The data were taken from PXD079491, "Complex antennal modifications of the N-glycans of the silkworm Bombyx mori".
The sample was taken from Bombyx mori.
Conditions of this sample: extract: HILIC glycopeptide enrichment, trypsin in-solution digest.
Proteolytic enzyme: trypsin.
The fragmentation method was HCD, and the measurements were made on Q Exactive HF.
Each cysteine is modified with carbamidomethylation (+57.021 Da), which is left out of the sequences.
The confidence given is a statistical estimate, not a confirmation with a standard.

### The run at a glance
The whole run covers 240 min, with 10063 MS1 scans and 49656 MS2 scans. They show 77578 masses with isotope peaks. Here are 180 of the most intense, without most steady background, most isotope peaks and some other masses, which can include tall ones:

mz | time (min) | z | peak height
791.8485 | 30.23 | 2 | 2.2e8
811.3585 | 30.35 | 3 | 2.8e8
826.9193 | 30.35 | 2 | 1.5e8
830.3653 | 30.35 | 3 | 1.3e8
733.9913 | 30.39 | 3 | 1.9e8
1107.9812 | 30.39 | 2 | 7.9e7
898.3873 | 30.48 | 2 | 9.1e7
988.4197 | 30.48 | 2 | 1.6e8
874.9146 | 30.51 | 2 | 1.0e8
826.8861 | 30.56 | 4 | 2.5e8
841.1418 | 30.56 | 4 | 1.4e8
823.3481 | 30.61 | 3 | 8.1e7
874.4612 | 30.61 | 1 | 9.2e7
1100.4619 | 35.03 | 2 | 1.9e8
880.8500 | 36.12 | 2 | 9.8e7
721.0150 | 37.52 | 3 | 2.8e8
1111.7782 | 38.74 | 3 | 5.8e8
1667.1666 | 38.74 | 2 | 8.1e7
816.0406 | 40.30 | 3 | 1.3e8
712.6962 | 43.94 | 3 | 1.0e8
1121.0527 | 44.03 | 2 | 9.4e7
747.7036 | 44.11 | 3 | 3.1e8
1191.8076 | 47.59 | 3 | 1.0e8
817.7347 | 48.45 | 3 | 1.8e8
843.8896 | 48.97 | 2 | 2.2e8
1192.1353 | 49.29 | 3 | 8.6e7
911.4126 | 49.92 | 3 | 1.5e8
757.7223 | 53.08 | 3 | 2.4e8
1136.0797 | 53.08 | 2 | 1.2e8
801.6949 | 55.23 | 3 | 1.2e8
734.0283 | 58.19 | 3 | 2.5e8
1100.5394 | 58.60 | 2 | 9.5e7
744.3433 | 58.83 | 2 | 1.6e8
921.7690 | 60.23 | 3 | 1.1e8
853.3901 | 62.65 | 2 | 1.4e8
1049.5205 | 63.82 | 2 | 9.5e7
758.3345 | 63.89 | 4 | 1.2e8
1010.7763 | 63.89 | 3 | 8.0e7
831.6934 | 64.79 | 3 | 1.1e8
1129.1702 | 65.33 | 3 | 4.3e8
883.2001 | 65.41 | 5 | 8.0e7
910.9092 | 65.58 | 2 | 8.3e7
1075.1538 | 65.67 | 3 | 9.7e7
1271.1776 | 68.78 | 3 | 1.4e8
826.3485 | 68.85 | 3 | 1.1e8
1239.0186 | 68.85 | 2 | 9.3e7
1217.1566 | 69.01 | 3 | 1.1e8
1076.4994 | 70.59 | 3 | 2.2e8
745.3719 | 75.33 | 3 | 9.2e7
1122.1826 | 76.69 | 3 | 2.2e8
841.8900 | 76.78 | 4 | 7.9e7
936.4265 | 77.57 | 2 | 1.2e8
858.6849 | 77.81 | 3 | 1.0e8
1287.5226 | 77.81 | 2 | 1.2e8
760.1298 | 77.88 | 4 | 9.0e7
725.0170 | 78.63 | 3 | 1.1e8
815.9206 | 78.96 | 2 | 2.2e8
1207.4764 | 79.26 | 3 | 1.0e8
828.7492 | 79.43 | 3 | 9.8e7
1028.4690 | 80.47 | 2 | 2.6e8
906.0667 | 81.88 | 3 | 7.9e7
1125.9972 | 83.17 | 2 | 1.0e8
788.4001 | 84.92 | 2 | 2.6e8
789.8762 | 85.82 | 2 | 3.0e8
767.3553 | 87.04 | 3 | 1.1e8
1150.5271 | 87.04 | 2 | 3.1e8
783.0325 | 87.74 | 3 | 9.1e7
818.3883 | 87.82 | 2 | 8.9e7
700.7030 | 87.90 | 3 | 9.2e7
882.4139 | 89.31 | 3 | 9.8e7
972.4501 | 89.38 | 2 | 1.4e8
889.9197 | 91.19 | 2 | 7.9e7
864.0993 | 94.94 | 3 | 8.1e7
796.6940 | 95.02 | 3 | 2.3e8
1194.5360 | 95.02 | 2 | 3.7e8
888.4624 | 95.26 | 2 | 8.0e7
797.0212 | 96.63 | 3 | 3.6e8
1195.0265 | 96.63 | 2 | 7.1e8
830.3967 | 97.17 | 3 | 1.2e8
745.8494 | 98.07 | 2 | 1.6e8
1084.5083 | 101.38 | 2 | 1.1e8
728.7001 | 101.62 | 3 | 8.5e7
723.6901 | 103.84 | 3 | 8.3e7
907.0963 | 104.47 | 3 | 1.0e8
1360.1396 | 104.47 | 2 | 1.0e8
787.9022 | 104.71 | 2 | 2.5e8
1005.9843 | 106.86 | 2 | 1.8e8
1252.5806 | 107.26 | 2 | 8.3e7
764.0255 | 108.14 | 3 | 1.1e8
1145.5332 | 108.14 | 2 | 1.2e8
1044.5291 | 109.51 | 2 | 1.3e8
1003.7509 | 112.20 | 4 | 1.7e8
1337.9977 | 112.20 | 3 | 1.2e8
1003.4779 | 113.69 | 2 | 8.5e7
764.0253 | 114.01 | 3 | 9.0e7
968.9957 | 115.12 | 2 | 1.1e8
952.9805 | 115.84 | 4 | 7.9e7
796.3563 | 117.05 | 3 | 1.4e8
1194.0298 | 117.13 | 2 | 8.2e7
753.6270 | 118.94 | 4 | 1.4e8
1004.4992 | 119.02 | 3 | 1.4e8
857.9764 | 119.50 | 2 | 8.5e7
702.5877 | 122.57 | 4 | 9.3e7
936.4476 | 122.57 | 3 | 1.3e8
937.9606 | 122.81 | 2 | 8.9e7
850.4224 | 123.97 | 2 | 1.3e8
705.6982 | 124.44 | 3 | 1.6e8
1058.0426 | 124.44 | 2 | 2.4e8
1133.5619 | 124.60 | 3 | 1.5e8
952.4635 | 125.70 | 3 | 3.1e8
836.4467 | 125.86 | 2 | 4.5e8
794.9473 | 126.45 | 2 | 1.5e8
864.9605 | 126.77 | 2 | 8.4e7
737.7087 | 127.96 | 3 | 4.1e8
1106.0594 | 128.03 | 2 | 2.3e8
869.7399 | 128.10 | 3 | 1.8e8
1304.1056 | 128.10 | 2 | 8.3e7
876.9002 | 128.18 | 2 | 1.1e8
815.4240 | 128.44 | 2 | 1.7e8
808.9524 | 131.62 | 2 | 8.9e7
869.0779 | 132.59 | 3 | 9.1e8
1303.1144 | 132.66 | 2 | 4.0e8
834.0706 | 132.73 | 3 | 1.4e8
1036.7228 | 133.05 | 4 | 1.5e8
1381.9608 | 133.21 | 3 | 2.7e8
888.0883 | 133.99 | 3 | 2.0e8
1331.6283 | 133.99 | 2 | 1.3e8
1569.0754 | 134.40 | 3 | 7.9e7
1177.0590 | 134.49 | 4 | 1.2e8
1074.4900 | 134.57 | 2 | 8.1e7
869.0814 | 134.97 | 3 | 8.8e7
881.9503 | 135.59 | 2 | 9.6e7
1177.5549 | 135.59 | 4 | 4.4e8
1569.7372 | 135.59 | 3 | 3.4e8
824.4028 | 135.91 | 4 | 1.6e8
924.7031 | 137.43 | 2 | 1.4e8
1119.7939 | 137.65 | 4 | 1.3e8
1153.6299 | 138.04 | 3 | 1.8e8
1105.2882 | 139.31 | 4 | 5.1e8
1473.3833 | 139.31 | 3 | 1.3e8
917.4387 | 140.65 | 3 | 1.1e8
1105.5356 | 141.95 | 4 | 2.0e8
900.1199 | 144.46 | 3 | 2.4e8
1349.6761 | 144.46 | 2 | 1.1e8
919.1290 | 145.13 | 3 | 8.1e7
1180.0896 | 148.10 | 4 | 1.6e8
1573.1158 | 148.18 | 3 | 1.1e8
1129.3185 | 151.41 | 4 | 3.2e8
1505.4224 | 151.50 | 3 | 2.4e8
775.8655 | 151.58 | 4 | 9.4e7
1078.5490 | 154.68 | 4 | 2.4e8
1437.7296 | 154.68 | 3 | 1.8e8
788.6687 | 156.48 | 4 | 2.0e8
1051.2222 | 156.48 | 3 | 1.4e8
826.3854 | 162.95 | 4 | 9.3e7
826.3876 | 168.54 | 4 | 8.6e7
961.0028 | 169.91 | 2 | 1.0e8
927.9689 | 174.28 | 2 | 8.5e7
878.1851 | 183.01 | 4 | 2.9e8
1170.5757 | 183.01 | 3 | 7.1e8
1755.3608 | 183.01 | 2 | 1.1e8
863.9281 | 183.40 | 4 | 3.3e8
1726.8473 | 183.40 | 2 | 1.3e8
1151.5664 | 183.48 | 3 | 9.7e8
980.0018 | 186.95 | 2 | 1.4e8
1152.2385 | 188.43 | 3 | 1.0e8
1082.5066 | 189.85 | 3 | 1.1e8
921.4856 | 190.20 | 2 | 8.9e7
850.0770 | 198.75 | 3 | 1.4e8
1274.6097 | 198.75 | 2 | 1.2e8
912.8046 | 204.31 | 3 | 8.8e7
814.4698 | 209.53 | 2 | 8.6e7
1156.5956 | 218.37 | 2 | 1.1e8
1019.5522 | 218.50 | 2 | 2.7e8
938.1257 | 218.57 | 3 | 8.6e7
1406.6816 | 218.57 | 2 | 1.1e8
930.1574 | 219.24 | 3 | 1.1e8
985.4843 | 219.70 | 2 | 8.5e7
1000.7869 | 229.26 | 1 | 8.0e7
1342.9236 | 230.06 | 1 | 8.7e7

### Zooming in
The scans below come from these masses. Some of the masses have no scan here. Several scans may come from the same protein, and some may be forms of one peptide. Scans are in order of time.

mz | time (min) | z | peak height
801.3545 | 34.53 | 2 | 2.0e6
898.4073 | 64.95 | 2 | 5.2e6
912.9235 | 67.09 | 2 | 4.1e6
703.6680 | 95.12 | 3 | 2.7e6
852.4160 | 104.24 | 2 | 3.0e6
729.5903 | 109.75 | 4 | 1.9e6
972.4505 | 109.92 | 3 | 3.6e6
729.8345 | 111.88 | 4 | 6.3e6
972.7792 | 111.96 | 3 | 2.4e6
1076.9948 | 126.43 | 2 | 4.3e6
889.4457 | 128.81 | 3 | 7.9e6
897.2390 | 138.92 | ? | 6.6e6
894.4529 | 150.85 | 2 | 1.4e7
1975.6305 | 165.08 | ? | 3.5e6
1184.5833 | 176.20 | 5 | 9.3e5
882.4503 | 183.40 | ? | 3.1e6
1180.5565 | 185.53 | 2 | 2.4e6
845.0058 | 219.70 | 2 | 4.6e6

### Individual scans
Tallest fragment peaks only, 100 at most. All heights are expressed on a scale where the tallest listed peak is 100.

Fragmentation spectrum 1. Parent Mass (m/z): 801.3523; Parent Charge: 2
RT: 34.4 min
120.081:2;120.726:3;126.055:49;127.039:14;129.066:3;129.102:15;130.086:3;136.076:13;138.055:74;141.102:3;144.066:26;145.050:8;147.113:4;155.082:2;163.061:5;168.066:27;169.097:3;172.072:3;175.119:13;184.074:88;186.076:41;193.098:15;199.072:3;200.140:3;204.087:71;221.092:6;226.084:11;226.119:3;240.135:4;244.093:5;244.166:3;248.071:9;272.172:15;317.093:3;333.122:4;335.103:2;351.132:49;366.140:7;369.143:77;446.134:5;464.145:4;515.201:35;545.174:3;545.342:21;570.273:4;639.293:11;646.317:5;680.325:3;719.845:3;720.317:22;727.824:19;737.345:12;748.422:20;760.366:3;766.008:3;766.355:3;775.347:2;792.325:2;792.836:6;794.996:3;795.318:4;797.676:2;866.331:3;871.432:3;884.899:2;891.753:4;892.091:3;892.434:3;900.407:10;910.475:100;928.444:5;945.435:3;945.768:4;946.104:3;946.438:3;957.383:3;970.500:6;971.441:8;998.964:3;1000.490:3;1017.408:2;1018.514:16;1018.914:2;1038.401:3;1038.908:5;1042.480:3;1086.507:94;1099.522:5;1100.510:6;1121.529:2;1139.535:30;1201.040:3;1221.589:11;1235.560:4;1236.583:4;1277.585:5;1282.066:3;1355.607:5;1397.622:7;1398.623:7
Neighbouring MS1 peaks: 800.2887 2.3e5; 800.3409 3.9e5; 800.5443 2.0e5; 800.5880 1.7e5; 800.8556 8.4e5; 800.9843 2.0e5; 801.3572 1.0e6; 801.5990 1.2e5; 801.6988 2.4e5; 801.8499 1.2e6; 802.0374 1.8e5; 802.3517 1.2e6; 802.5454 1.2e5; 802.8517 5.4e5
Putative peptide: none found

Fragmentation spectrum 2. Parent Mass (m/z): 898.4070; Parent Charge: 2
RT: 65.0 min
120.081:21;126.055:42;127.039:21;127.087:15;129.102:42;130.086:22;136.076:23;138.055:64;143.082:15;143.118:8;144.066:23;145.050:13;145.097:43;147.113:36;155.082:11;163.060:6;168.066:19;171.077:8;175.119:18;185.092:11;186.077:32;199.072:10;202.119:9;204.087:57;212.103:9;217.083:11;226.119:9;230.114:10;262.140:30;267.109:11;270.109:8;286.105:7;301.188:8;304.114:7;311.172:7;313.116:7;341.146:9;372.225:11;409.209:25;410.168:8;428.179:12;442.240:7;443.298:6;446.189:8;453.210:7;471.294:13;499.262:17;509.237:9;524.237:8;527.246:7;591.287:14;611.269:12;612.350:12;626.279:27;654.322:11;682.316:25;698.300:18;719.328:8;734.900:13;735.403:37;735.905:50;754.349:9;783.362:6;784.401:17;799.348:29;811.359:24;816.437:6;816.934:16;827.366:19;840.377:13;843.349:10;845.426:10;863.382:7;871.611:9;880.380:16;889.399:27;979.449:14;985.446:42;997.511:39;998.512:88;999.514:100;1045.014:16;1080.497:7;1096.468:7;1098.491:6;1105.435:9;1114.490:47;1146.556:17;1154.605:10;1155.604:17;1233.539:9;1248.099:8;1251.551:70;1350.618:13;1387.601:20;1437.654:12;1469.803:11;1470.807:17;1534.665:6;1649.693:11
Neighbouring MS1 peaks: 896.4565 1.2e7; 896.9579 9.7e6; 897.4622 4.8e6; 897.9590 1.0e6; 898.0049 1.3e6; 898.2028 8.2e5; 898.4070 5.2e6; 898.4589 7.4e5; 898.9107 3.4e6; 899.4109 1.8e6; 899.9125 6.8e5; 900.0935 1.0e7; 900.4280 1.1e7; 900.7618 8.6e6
Putative peptide: AASESVHESVTSSDFDK - 0.99
Assigned peaks: 1251.551 is y11; 1114.490 is y10; 985.446 is y9; 129.102 is y1-H2O; 147.113 is y1; 262.140 is y2; 799.348 is y7; 889.399 is precursor-H2O²⁺; 626.279 is y11²⁺; 682.316 is b7; 409.209 is y3; 811.359 is b8; 130.086 is y1-NH3; 120.081 is imm F; 1387.601 is b14; 827.366 is y15²⁺; 698.300 is y6; 880.380 is b9-H2O; 143.082 is b2; 979.449 is b10-H2O; 1350.618 is y12; 1437.654 is y13; 611.269 is y5; 428.179 is b5-H2O; 1649.693 is b16; 654.322 is a7; 230.114 is b3; 212.103 is b3-H2O; 341.146 is b4-H2O; 1233.539 is y11-H2O; 202.119 is a3; 719.328 is y13²⁺; 524.237 is y4; 446.189 is b5; 304.114 is SES internal; 527.246 is b6-H2O; 453.210 is ESVH internal; 286.105 is SES-H2O internal; 1080.497 is b11-H2O; 1534.665 is b15; 783.362 is a8

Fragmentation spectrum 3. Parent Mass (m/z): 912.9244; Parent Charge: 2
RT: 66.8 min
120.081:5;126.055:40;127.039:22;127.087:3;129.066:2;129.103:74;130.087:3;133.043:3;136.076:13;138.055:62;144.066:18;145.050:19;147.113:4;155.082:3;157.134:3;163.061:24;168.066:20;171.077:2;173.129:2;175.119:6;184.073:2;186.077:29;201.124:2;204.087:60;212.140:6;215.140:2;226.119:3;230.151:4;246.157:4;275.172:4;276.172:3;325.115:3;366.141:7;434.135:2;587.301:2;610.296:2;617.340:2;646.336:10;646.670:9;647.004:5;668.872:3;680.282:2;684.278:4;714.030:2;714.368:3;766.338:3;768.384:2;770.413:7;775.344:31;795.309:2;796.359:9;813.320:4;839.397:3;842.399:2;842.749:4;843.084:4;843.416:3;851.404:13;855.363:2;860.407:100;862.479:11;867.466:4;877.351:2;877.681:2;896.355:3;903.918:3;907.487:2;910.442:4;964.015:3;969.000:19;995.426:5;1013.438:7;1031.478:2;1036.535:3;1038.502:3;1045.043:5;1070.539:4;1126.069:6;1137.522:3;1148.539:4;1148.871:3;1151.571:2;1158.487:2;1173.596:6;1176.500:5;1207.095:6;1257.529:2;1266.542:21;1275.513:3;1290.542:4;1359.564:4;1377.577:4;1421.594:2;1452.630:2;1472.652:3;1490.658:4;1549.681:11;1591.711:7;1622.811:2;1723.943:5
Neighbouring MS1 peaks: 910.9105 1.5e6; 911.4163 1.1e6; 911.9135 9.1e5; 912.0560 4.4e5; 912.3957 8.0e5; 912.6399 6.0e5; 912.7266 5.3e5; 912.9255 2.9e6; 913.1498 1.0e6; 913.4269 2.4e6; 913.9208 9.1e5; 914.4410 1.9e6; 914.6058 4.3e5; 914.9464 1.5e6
Putative peptide: FKPGEEFEEDRADGAK - 0.90
Assigned peaks: 129.103 is y1-H2O; 775.344 is y14²⁺; 1549.681 is y14; 120.081 is imm F; 147.113 is y1; 275.172 is y3; 1137.522 is y10; 130.087 is y1-NH3; 276.172 is b2; 766.338 is y14-H2O²⁺; 903.918 is precursor-H2O²⁺; 839.397 is y15²⁺; 201.124 is y2-NH3; 1452.630 is y13; 617.340 is y6

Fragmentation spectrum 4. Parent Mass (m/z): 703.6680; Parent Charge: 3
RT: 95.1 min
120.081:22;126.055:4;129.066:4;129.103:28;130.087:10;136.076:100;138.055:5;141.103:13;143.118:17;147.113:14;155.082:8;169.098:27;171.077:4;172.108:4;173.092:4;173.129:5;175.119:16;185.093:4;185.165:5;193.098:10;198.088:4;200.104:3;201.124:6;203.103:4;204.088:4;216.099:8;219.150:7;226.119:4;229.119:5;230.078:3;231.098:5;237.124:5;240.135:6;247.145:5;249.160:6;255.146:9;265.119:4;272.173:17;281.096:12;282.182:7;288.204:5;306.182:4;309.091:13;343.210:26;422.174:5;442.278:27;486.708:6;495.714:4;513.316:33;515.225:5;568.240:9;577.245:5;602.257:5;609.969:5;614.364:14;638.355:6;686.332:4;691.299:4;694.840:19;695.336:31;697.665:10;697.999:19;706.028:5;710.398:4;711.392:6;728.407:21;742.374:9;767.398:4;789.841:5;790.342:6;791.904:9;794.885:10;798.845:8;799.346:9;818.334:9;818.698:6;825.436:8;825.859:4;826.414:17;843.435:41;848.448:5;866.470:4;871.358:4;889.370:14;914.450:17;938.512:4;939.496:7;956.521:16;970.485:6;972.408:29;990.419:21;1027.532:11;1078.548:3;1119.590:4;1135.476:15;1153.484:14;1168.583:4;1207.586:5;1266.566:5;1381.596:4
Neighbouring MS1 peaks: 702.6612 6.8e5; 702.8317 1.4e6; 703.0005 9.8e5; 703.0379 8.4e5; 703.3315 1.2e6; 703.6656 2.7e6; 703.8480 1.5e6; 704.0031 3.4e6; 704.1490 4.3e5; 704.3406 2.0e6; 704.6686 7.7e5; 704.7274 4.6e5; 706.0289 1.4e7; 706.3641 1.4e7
Putative peptide: TEFHSSEATYLDNTAVAPR - 0.99
Assigned peaks: 136.076 is imm Y; 843.435 is y8; 513.316 is y5; 972.408 is b9-H2O; 442.278 is y4; 169.098 is AP internal; 343.210 is y3; 120.081 is imm F; 990.419 is b9; 728.407 is y7; 697.999 is precursor-NH3³⁺; 826.414 is y8-NH3; 272.173 is y2; 175.119 is y1; 956.521 is y9; 1135.476 is b10-H2O; 889.370 is b8; 1153.484 is b10; 614.364 is y6; 141.103 is AP-CO internal; 697.665 is precursor-H2O³⁺; 255.146 is y2-NH3; 818.334 is b7; 799.346 is b14²⁺+i; 568.240 is b10-H2O²⁺; 798.845 is b14²⁺; 216.099 is NT internal; 155.082 is AT-H2O internal; 939.496 is y9-NH3; 486.708 is b9-H2O²⁺; 790.342 is a7; 201.124 is LD-CO internal; 789.841 is b14-H2O²⁺; 229.119 is LD internal; 602.257 is b5; 237.124 is TY-CO internal; 515.225 is b4; 231.098 is b2; 1266.566 is b11; 577.245 is b10²⁺; 825.859 is b15-NH3²⁺; 172.108 is y3²⁺; 1119.590 is y10; 710.398 is y7-H2O; 203.103 is a2; 173.092 is AT internal; 938.512 is y9-H2O; 691.299 is b12²⁺; 1381.596 is b12; 198.088 is NT-H2O internal; 871.358 is b8-H2O; 265.119 is TY internal; 495.714 is b9²⁺; 230.078 is DN internal

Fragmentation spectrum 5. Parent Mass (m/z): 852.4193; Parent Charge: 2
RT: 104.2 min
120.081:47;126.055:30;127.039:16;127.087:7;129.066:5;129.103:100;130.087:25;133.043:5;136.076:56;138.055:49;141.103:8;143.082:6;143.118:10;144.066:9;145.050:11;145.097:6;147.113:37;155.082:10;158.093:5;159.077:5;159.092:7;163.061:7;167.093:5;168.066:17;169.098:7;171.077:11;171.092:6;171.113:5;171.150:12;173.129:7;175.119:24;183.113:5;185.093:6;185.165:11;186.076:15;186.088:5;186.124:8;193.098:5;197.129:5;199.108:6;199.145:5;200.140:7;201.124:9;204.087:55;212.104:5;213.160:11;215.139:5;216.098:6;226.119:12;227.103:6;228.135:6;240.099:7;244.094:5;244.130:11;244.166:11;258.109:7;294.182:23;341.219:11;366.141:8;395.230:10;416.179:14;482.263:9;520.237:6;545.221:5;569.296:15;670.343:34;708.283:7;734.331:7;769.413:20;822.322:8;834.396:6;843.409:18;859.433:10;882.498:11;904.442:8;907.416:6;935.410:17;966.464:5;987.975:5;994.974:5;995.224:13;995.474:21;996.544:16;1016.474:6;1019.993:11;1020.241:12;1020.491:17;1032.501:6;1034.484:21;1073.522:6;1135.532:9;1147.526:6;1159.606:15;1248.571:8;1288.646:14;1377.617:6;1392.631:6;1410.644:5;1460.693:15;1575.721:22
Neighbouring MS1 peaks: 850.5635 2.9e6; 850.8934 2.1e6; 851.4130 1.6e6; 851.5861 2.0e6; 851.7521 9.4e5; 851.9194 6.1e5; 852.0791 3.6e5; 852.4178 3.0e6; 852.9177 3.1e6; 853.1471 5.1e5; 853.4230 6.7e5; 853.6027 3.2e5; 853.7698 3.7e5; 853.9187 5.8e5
Putative peptide: KDGDEYNLVTSSTFK - 0.99
Assigned peaks: 129.103 is y1-H2O; 136.076 is imm Y; 120.081 is imm F; 147.113 is y1; 670.343 is y6; 130.087 is y1-NH3; 294.182 is y2; 1575.721 is y14; 1034.484 is b9; 769.413 is y7; 843.409 is precursor-H2O²⁺; 935.410 is b8; 996.544 is y9; 1460.693 is y13; 1159.606 is y10; 569.296 is y5; 1288.646 is y11; 416.179 is b4; 226.119 is b2-H2O; 244.130 is b2; 882.498 is y8; 395.230 is y3; 482.263 is y4; 1135.532 is b10; 822.322 is b7; 708.283 is b6; 907.416 is a8; 1392.631 is b13-H2O; 227.103 is b2-NH3; 1016.474 is b9-H2O; 1410.644 is b13; 545.221 is b5

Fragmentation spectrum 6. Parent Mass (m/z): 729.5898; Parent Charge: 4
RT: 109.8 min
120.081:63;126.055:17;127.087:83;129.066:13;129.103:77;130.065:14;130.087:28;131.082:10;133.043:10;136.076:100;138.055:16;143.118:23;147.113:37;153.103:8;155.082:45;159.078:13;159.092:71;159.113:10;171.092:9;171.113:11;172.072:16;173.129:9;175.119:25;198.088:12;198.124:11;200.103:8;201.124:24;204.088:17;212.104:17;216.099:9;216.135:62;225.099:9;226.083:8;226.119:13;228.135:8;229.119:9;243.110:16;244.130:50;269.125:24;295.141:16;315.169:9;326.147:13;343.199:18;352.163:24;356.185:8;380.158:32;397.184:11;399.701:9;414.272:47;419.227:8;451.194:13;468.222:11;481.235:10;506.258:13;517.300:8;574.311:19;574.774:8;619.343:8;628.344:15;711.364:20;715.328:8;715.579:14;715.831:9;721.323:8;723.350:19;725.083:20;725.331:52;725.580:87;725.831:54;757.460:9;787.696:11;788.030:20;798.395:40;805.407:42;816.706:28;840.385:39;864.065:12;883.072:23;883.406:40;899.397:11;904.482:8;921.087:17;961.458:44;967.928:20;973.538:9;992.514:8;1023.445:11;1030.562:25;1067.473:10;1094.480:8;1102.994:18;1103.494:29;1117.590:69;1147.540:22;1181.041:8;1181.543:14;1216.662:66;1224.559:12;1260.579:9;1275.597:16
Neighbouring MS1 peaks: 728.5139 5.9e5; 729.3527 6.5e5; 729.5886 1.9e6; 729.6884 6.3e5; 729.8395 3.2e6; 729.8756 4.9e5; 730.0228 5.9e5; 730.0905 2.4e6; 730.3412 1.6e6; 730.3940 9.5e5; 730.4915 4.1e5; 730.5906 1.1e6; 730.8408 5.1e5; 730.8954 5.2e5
Putative peptide: GPNGAASGVAAQHSQCFGAWYSHCPGLK - 0.99
Assigned peaks: 136.076 is imm Y; 725.580 is precursor-NH3⁴⁺+i; 127.087 is a2; 129.103 is y1-H2O; 159.092 is imm W; 120.081 is imm F; 725.831 is precursor-NH3⁴⁺+2i; 725.331 is precursor-NH3⁴⁺; 244.130 is SGV internal; 414.272 is y4; 155.082 is b2; 961.458 is y8; 883.406 is y25³⁺+i; 798.395 is y7; 840.385 is y23³⁺; 147.113 is y1; 380.158 is b5-NH3; 1103.494 is b22²⁺+i; 816.706 is y22³⁺; 130.087 is y1-NH3; 269.125 is b3; 143.118 is VA-CO internal; 883.072 is y25³⁺; 1147.540 is y9; 788.030 is y21³⁺+i; 967.928 is y16²⁺; 725.083 is precursor-H2O⁴⁺; 711.364 is y6; 1102.994 is b22²⁺; 921.087 is y26³⁺; 212.104 is PN internal; 243.110 is NGA internal; 172.072 is NG internal; 1275.597 is y11; 715.579 is y27⁴⁺+i; 1181.543 is y21²⁺+i; 451.194 is b6-NH3; 159.078 is AS internal; 326.147 is b4; 129.066 is GA internal; 226.119 is SGV-H2O internal; 864.065 is y24³⁺; 1224.559 is y22²⁺; 198.088 is SQ-H2O internal; 899.397 is y15²⁺; 468.222 is b6; 171.113 is VA internal; 787.696 is y21³⁺; 1023.445 is y17-NH3²⁺; 397.184 is b5; 481.235 is y8²⁺; 1067.473 is y18²⁺; 159.113 is y3²⁺; 131.082 is AS-CO internal; 133.043 is imm C(cam); 399.701 is y7²⁺; 216.099 is SQ internal; 715.831 is y27⁴⁺+2i; 315.169 is ASGV internal; 225.099 is HS internal; 228.135 is GVA internal; 356.185 is y6²⁺; 200.103 is AQ internal; 1181.041 is y21²⁺; 715.328 is y27⁴⁺; 1094.480 is b22-NH3²⁺

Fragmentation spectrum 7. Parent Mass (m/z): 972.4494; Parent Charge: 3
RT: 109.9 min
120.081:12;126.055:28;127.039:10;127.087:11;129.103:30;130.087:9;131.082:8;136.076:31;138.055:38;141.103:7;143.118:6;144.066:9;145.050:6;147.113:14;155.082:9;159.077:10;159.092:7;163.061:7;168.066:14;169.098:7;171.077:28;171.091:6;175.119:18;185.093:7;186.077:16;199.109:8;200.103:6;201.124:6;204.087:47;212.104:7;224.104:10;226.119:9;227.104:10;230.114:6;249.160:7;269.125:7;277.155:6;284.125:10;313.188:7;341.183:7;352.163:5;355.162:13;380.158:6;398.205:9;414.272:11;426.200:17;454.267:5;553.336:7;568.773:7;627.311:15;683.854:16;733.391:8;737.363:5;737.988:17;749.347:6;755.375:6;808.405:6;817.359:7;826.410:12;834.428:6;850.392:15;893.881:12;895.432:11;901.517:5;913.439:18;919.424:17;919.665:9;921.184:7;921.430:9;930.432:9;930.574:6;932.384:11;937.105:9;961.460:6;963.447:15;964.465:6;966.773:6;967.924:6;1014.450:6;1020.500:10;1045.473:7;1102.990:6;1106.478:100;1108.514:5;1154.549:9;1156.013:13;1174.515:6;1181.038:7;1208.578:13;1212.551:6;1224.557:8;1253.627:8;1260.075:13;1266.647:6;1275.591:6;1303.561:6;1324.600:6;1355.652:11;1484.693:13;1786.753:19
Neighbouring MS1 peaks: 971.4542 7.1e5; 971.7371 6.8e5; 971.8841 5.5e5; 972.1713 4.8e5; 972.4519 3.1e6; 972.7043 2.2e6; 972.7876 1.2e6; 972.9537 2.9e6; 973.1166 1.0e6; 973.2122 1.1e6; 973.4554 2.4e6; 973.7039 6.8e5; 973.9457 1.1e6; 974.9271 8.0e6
The same neutral mass as scan 6, in a different charge state and at about the same time. The peaks in common include that scan's b22²⁺, y1, y4, y8, y11, y16²⁺, y21²⁺ and y22²⁺.
Putative peptide: GPNGAASGVAAQHSQCFGAWYSHCPGLK - 0.90
Assigned peaks: 136.076 is imm Y; 129.103 is y1-H2O; 147.113 is y1; 1260.075 is y23²⁺; 120.081 is imm F; 127.087 is a2; 414.272 is y4; 155.082 is b2; 130.087 is y1-NH3; 1224.557 is y22²⁺; 159.092 is imm W; 269.125 is b3; 1181.038 is y21²⁺; 380.158 is b5-NH3; 961.460 is y8; 1102.990 is b22²⁺; 1275.591 is y11; 966.773 is precursor-NH3³⁺; 967.924 is y16²⁺

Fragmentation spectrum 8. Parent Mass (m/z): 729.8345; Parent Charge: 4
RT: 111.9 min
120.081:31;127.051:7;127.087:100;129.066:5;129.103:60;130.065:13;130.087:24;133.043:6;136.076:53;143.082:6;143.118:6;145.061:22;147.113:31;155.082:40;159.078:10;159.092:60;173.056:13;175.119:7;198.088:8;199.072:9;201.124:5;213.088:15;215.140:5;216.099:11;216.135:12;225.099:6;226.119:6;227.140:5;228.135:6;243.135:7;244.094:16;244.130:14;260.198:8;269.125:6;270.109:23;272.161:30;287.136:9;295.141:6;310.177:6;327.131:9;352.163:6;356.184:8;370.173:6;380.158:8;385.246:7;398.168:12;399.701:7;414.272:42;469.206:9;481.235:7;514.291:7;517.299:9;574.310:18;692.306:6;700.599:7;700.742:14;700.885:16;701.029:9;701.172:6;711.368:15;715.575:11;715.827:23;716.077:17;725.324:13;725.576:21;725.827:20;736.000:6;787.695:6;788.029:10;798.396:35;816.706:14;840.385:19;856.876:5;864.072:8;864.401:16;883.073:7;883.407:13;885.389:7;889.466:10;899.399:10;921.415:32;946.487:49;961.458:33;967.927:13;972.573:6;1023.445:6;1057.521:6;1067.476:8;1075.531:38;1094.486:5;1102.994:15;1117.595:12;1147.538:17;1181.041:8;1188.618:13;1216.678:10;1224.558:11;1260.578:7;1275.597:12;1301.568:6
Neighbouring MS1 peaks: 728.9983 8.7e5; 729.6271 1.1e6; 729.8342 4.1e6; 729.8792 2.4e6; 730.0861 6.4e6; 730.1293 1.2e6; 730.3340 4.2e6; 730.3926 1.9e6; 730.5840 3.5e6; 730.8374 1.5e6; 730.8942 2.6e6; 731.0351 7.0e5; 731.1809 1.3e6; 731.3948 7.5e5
Relative to scan 6, the neutral mass is about 0.98 Da heavier. Recurring here: scan 6's y18²⁺, y21²⁺, y21³⁺, y22²⁺, y22³⁺, y23³⁺, y24³⁺ and y25³⁺. Shifted by that mass, divided by the ion's charge: scan 6's b3 to 270.109, b4 to 327.131, b5 to 398.168, b6 to 469.206, y26³⁺ to 921.415.
Putative peptide: GPN[Deamidated]GAASGVAAQHSQCFGAWYSHCPGLK - 0.98
Assigned peaks: 127.087 is a2; 129.103 is y1-H2O; 159.092 is imm W; 136.076 is imm Y; 414.272 is y4; 155.082 is b2; 798.396 is y7; 961.458 is y8; 921.415 is y26³⁺; 120.081 is imm F; 147.113 is y1; 130.087 is y1-NH3; 715.827 is y27⁴⁺+i; 270.109 is b3; 145.061 is SG internal; 725.576 is precursor-NH3⁴⁺; 725.827 is precursor-NH3⁴⁺+i; 840.385 is y23³⁺; 1147.538 is y9; 716.077 is y27⁴⁺+2i; 244.094 is N[Deamidated]GA internal; 864.401 is y24³⁺+i; 213.088 is PN[Deamidated] internal; 1102.994 is y19²⁺; 711.368 is y6; 816.706 is y22³⁺; 244.130 is SGV internal; 967.927 is y16²⁺; 173.056 is N[Deamidated]G internal; 883.407 is y25³⁺+i; 725.324 is precursor-H2O⁴⁺; 1275.597 is y11; 398.168 is b5; 216.099 is SQ internal; 715.575 is y27⁴⁺; 1224.558 is y22²⁺; 899.399 is y15²⁺; 159.078 is AS internal; 788.029 is y21³⁺+i; 327.131 is b4; 287.136 is GAAS internal; 469.206 is b6; 198.088 is SQ-H2O internal; 1067.476 is y18²⁺; 1181.041 is y21²⁺; 864.072 is y24³⁺; 380.158 is b5-H2O; 260.198 is y2; 356.184 is y6²⁺; 885.389 is b19²⁺; 481.235 is y8²⁺; 127.051 is SG-H2O internal; 399.701 is y7²⁺; 883.073 is y25³⁺; 133.043 is imm C(cam); 143.082 is AA internal; 225.099 is HS internal; 1023.445 is y17-NH3²⁺; 787.695 is y21³⁺; 228.135 is GVA internal; 226.119 is SGV-H2O internal; 370.173 is a5; 129.066 is GA internal

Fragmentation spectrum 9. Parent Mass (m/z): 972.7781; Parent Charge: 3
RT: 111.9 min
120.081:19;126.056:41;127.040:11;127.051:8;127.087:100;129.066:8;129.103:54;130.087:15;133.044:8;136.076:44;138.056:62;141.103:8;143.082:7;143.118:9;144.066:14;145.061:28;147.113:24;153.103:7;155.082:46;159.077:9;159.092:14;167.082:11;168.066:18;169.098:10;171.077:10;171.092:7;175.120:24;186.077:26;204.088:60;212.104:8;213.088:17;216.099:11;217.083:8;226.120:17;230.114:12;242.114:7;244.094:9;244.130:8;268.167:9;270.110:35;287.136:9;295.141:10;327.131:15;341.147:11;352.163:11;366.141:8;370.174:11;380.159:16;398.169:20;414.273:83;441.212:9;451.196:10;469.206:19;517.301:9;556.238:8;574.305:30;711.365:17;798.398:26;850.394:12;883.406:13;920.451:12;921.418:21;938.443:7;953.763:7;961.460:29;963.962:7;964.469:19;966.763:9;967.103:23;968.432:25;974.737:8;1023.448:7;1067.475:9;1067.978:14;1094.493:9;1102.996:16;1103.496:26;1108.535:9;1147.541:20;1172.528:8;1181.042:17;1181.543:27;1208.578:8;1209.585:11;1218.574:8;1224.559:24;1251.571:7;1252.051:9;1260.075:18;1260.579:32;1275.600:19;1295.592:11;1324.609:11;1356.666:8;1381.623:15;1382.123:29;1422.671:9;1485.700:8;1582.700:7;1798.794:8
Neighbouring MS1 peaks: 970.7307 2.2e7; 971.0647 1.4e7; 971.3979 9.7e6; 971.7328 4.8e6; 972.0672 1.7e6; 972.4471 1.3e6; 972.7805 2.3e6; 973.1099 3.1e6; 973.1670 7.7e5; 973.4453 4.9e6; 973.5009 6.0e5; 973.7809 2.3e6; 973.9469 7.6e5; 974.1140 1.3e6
The same neutral mass as scan 8, in a different charge state and at about the same time. Recurring here: that scan's y8, y9, y11, y18²⁺, y19²⁺, y21²⁺, y22²⁺ and y26³⁺.
Putative peptide: GPN[Deamidated]GAASGVAAQHSQCFGAWYSHCPGLK - 0.98
Assigned peaks: 127.087 is a2; 414.273 is y4; 129.103 is y1-H2O; 155.082 is b2; 136.076 is imm Y; 270.110 is b3; 1260.579 is y23²⁺+i; 574.305 is y5; 1382.123 is y26²⁺+i; 961.460 is y8; 145.061 is SG internal; 1181.543 is y21²⁺+i; 1103.496 is y19²⁺+i; 798.398 is y7; 147.113 is y1; 1224.559 is y22²⁺; 967.103 is precursor-NH3³⁺; 921.418 is y26³⁺; 398.169 is b5; 1147.541 is y9; 469.206 is b6; 120.081 is imm F; 1275.600 is y11; 1260.075 is y23²⁺; 213.088 is PN[Deamidated] internal; 711.365 is y6; 1181.042 is y21²⁺; 226.120 is SGV-H2O internal; 1102.996 is y19²⁺; 380.159 is b5-H2O; 130.087 is y1-NH3; 327.131 is b4; 1381.623 is y26²⁺; 159.092 is imm W; 1067.978 is y18²⁺+i; 230.114 is AAS internal; 370.174 is a5; 216.099 is SQ internal; 341.147 is PN[Deamidated]GA internal; 1295.592 is y24²⁺; 451.196 is b6-H2O; 966.763 is precursor-H2O³⁺; 1422.671 is y12; 159.077 is AS internal; 287.136 is GAAS internal; 244.094 is N[Deamidated]GA internal; 1067.475 is y18²⁺; 1094.493 is y19-NH3²⁺; 441.212 is a6; 268.167 is PGL internal; 212.104 is AAS-H2O internal; 133.044 is imm C(cam); 244.130 is SGV internal; 1172.528 is y21-NH3²⁺; 127.051 is SG-H2O internal; 129.066 is GA internal; 556.238 is b7; 1218.574 is y10; 953.763 is y27³⁺; 1251.571 is y23-NH3²⁺; 242.114 is a3; 1023.448 is y17-NH3²⁺; 1582.700 is y13; 143.082 is AA internal

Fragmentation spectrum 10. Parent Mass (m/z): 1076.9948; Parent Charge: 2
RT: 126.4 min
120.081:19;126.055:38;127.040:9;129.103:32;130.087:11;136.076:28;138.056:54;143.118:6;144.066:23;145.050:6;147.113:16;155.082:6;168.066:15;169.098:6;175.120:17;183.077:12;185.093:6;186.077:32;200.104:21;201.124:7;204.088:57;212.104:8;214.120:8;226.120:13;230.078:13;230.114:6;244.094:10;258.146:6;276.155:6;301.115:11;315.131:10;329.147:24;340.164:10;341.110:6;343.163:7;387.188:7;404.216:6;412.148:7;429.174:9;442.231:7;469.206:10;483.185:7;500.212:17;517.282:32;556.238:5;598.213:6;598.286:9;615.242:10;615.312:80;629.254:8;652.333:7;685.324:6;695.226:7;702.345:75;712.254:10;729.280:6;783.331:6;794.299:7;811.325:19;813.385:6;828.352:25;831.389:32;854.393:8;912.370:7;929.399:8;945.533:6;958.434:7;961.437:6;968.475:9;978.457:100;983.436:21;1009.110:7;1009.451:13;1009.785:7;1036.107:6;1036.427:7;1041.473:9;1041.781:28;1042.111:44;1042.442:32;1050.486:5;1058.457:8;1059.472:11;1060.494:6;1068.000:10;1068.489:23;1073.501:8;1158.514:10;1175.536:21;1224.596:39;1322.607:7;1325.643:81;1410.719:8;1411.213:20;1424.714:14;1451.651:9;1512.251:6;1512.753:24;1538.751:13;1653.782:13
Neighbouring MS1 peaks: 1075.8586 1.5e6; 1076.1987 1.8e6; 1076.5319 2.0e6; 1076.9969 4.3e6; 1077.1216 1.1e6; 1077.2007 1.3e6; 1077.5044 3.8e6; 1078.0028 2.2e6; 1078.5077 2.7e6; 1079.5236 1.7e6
Putative peptide: AQDNADNVTFVFESPNQEK - 0.99
Assigned peaks: 978.457 is y8; 1325.643 is y11; 615.312 is y5; 702.345 is y6; 1224.596 is y10; 831.389 is y7; 129.103 is y1-H2O; 828.352 is b8; 329.147 is DNV internal; 1068.489 is precursor-NH3²⁺; 200.104 is b2; 1175.536 is b11; 811.325 is b8-NH3; 120.081 is imm F; 500.212 is b5; 147.113 is y1; 1424.714 is y12; 1538.751 is y13; 230.078 is DN internal; 1653.782 is y14; 183.077 is b2-NH3; 301.115 is DNA internal; 130.087 is y1-NH3; 712.254 is b7-NH3; 340.164 is PNQ internal; 615.242 is b6; 244.094 is QD internal; 469.206 is PNQE internal; 315.131 is b3; 1068.000 is precursor-H2O²⁺; 1158.514 is b11-NH3; 429.174 is b4; 598.286 is y5-NH3; 1041.473 is y18²⁺; 1451.651 is b13; 854.393 is y15-NH3²⁺; 212.104 is PN internal; 929.399 is b9; 214.120 is NV internal; 1058.457 is b10-H2O; 412.148 is b4-NH3; 912.370 is b9-NH3; 201.124 is VT internal; 483.185 is b5-NH3; 1322.607 is b12; 387.188 is y3-NH3; 404.216 is y3; 1060.494 is y9-NH3; 258.146 is y2-H2O; 729.280 is b7; 685.324 is y6-NH3; 185.093 is SP internal; 276.155 is y2; 961.437 is y8-NH3; 598.213 is b6-NH3

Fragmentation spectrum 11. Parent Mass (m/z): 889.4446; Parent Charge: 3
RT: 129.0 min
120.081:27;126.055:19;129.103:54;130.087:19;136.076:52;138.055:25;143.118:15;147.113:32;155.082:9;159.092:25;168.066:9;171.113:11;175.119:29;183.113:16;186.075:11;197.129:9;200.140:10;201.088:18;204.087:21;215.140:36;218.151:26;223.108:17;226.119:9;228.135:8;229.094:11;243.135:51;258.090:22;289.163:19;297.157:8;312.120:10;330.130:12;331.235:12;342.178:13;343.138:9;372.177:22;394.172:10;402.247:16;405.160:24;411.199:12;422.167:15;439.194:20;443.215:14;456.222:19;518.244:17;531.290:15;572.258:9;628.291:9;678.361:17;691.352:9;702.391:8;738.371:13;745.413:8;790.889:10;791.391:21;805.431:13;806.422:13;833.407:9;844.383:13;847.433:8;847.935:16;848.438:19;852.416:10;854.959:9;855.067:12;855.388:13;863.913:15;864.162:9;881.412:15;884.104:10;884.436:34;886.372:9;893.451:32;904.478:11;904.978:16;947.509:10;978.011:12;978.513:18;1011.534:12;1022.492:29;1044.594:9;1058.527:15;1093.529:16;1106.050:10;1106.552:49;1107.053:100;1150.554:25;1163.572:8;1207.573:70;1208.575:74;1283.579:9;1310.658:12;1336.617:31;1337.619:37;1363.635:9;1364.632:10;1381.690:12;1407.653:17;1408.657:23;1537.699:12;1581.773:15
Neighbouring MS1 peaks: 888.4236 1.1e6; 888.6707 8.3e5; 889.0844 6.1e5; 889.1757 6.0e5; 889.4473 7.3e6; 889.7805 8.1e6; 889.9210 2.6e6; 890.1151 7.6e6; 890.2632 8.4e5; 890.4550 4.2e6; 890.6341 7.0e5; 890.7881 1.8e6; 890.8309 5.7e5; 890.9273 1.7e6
Putative peptide: IGGNNPCFIIAEAGQNHQGDIEIAK - 0.90
Assigned peaks: 129.103 is y1-H2O; 1106.552 is y10-H2O; 147.113 is y1; 120.081 is imm F; 218.151 is y2; 439.194 is b5-NH3; 456.222 is b5; 848.438 is y16²⁺+2i; 130.087 is y1-NH3; 847.935 is y16²⁺+i; 143.118 is a2; 342.178 is b4; 331.235 is y3; 171.113 is b2; 790.889 is y15²⁺; 1106.050 is y20²⁺; 200.140 is a3; 745.413 is y7; 228.135 is b3; 847.433 is y16²⁺
Probably co-isolated: LEEAEGGAESQFEINR, charge 2, m/z 889.92; its peaks: 175.119 is y1; 243.135 is b2; 289.163 is y2; 372.177 is b3; 402.247 is y3; 443.215 is b4; 531.290 is y4; 572.258 is b5; 678.361 is y5; 806.422 is y6; 893.451 is y7; 1022.492 is y8; 1093.529 is y9; 1150.554 is y10; 1207.573 is y11; 1336.617 is y12; 1407.653 is y13

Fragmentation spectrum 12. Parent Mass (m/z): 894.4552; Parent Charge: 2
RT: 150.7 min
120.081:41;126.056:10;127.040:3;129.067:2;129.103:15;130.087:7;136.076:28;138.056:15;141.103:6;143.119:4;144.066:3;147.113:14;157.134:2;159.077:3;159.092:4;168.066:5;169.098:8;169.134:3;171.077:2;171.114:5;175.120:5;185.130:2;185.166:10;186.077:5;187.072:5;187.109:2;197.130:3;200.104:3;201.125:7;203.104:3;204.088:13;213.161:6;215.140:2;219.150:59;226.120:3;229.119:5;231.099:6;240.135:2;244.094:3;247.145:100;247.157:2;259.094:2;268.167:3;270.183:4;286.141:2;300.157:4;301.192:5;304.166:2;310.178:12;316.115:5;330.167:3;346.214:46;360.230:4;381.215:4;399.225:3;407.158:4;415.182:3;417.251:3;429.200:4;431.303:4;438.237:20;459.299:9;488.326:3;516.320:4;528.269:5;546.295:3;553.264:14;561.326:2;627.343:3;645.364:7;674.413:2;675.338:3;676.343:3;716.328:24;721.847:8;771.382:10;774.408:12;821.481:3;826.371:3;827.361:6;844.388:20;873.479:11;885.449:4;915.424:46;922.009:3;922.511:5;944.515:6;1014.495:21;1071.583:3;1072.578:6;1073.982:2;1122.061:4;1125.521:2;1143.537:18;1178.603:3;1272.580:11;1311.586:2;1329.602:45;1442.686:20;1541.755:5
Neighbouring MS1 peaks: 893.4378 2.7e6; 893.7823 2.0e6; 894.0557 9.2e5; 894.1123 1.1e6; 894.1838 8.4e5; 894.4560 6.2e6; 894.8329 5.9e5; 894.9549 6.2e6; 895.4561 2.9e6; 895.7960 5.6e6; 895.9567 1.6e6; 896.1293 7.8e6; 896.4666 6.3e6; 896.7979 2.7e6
Putative peptide: VFVLGEEVAQYDGAYK - 0.99
Assigned peaks: 247.145 is b2; 219.150 is a2; 346.214 is b3; 915.424 is y8; 1329.602 is y12; 120.081 is imm F; 136.076 is imm Y; 716.328 is y6; 1014.495 is y9; 844.388 is y7; 438.237 is y4; 1442.686 is y13; 1143.537 is y10; 129.103 is y1-H2O; 553.264 is y5; 147.113 is y1; 310.178 is y2; 774.408 is b7; 873.479 is b8; 1272.580 is y11; 185.166 is VL-CO internal; 771.382 is y14²⁺; 459.299 is b4; 721.847 is y13²⁺; 645.364 is b6; 130.087 is y1-NH3; 201.125 is EV-CO internal; 944.515 is b9; 213.161 is VL internal; 827.361 is y7-NH3; 231.099 is EE-CO internal; 1072.578 is b10; 1541.755 is y14; 229.119 is EV internal; 171.114 is LG internal; 316.115 is GEE internal; 187.072 is GE internal; 429.200 is LGEE internal; 143.119 is LG-CO internal; 300.157 is LGE internal; 885.449 is precursor-H2O²⁺; 431.303 is a4; 381.215 is y3; 407.158 is QYD internal; 516.320 is b5; 270.183 is VLG internal; 360.230 is FVL internal; 415.182 is GEEV internal; 417.251 is FVLG internal; 200.104 is AQ internal; 244.094 is DGA internal; 826.371 is y7-H2O; 159.077 is GE-CO internal; 399.225 is VLGE internal; 488.326 is a5; 1311.586 is y12-H2O; 259.094 is EE internal; 129.067 is GA internal; 1125.521 is y10-H2O

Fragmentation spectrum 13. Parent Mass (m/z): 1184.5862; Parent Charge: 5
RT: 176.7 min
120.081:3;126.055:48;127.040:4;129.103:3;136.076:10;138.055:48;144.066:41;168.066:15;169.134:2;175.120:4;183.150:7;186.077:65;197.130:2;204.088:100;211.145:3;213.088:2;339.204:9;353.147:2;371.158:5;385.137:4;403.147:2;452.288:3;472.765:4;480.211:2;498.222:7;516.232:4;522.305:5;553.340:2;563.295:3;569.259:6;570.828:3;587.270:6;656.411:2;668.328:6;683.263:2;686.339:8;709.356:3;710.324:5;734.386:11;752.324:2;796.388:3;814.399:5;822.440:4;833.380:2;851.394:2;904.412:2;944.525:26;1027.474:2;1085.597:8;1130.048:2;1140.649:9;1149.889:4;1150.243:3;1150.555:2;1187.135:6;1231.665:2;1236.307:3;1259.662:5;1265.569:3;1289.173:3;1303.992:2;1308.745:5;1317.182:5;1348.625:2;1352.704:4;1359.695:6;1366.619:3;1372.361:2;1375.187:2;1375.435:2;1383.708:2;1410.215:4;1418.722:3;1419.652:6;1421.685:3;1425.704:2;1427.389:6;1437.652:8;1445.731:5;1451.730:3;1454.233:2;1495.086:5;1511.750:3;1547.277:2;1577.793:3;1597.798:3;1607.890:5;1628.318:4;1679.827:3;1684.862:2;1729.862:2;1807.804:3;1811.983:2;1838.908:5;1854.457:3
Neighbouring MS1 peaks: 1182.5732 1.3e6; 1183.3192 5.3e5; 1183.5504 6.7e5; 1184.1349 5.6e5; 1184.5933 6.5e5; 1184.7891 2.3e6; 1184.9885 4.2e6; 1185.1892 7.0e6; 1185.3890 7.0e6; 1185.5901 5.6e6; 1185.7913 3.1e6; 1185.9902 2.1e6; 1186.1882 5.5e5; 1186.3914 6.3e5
Putative peptide: not identified

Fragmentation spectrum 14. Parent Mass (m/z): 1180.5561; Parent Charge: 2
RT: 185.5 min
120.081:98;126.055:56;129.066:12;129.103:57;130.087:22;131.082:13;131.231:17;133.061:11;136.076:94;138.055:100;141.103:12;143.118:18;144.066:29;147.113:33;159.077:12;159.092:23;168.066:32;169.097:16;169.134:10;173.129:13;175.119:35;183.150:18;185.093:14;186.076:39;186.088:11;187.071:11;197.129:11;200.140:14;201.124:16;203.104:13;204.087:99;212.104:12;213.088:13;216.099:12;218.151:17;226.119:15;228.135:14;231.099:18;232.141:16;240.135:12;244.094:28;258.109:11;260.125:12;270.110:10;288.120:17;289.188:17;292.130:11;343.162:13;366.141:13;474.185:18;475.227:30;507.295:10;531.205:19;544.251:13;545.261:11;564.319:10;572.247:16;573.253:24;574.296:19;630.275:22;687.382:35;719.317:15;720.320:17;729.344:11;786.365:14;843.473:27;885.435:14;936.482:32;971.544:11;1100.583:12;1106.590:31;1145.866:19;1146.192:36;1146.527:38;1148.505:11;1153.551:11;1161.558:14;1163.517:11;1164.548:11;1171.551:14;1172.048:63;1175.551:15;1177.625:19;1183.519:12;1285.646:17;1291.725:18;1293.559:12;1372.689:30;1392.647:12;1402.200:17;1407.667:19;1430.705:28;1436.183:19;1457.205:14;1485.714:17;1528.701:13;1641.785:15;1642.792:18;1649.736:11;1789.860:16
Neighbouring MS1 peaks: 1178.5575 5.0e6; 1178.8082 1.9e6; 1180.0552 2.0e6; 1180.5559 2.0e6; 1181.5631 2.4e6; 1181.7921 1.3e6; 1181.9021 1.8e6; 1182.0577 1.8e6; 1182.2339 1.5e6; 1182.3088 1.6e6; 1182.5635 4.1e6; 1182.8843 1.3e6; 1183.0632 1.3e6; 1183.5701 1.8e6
Putative peptide: no peptide assigned

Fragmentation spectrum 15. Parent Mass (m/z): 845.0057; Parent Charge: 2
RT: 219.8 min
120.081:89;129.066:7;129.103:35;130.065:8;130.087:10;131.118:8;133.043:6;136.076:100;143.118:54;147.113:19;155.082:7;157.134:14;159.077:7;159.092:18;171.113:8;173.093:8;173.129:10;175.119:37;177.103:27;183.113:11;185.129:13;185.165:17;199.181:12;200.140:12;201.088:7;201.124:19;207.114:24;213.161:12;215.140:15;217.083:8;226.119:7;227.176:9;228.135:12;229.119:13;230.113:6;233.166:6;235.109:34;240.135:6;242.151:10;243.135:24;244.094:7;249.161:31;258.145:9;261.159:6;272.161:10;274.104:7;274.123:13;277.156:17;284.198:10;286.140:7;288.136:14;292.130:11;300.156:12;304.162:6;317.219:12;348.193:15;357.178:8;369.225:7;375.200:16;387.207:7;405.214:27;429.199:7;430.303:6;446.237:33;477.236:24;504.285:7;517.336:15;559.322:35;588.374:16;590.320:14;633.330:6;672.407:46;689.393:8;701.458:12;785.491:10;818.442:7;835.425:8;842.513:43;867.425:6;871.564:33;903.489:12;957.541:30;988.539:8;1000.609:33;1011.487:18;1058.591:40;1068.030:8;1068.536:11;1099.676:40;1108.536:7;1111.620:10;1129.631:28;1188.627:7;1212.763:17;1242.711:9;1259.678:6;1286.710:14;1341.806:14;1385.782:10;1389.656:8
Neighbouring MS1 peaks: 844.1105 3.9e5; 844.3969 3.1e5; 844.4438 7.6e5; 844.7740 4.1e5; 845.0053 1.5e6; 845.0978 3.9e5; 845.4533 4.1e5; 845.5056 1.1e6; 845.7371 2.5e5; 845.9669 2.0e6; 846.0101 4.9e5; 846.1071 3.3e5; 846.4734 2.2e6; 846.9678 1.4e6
Putative peptide: AYIEIVEGLIASIGLK - 0.99
Assigned peaks: 136.076 is imm Y; 1099.676 is y11; 129.103 is y1-H2O; 235.109 is b2; 1000.609 is y10; 871.564 is y9; 207.114 is a2; 477.236 is b4; 147.113 is y1; 1212.763 is y12; 588.374 is y6; 348.193 is b3; 517.336 is y5; 1341.806 is y13; 590.320 is b5; 317.219 is y3; 701.458 is y7; 300.156 is EGL internal; 130.087 is y1-NH3; 284.198 is GLI internal; 272.161 is IAS internal; 258.145 is SIG internal; 689.393 is b6; 988.539 is b9; 286.140 is VEG internal; 430.303 is y4; 240.135 is SIG-H2O internal

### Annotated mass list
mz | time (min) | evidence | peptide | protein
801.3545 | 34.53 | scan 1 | no label | -
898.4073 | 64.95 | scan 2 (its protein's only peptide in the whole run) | AASESVHESVTSSDFDK | TOM1-like protein 2 (A0A8R2HSH0) (rests on one peptide)
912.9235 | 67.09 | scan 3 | FKPGEEFEEDRADGAK | BmFABP1
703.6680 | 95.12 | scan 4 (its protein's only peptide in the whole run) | TEFHSSEATYLDNTAVAPR | Small-subunit processome Utp12 domain-containing protein (A0A8R2M825) (rests on one peptide)
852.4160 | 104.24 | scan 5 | KDGDEYNLVTSSTFK | BmFABP1
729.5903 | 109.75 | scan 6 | GPNGAASGVAAQHSQCFGAWYSHCPGLK | Pyruvate dehydrogenase E1 component subunit beta (A0A8R2GB13)
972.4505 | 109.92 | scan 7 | GPNGAASGVAAQHSQCFGAWYSHCPGLK | Pyruvate dehydrogenase E1 component subunit beta (A0A8R2GB13)
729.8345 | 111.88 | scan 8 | GPN[Deamidated]GAASGVAAQHSQCFGAWYSHCPGLK | Pyruvate dehydrogenase E1 component subunit beta (A0A8R2GB13)
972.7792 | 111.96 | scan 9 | GPN[Deamidated]GAASGVAAQHSQCFGAWYSHCPGLK | Pyruvate dehydrogenase E1 component subunit beta (A0A8R2GB13)
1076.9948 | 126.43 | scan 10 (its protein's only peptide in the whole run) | AQDNADNVTFVFESPNQEK | PCNA (rests on one peptide)
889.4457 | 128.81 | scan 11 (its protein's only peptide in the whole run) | IGGNNPCFIIAEAGQNHQGDIEIAK | PseI/NeuA/B-like domain-containing protein (A0A8R2AUF9) (rests on one peptide)
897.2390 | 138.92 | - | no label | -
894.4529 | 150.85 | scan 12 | VFVLGEEVAQYDGAYK | Pyruvate dehydrogenase E1 component subunit beta (A0A8R2GB13)
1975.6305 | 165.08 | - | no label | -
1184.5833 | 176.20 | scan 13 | no label | -
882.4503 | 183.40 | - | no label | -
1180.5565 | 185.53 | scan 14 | no label | -
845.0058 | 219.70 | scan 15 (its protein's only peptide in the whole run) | AYIEIVEGLIASIGLK | Acyl-CoA-binding protein (Q9NBL5) (rests on one peptide)

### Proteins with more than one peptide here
- Scans 3 and 5: 2 peptides of Fatty acid-binding protein, muscle (BmFABP1, Q2QEH2). These scans cover residues 44-58 and 64-79 of its 132 residues.
- Scans 6, 7, 8, 9 and 12: 2 peptides of Pyruvate dehydrogenase E1 component subunit beta (733134, A0A8R2GB13). These scans cover residues 52-67 and 145-172 of its 367 residues.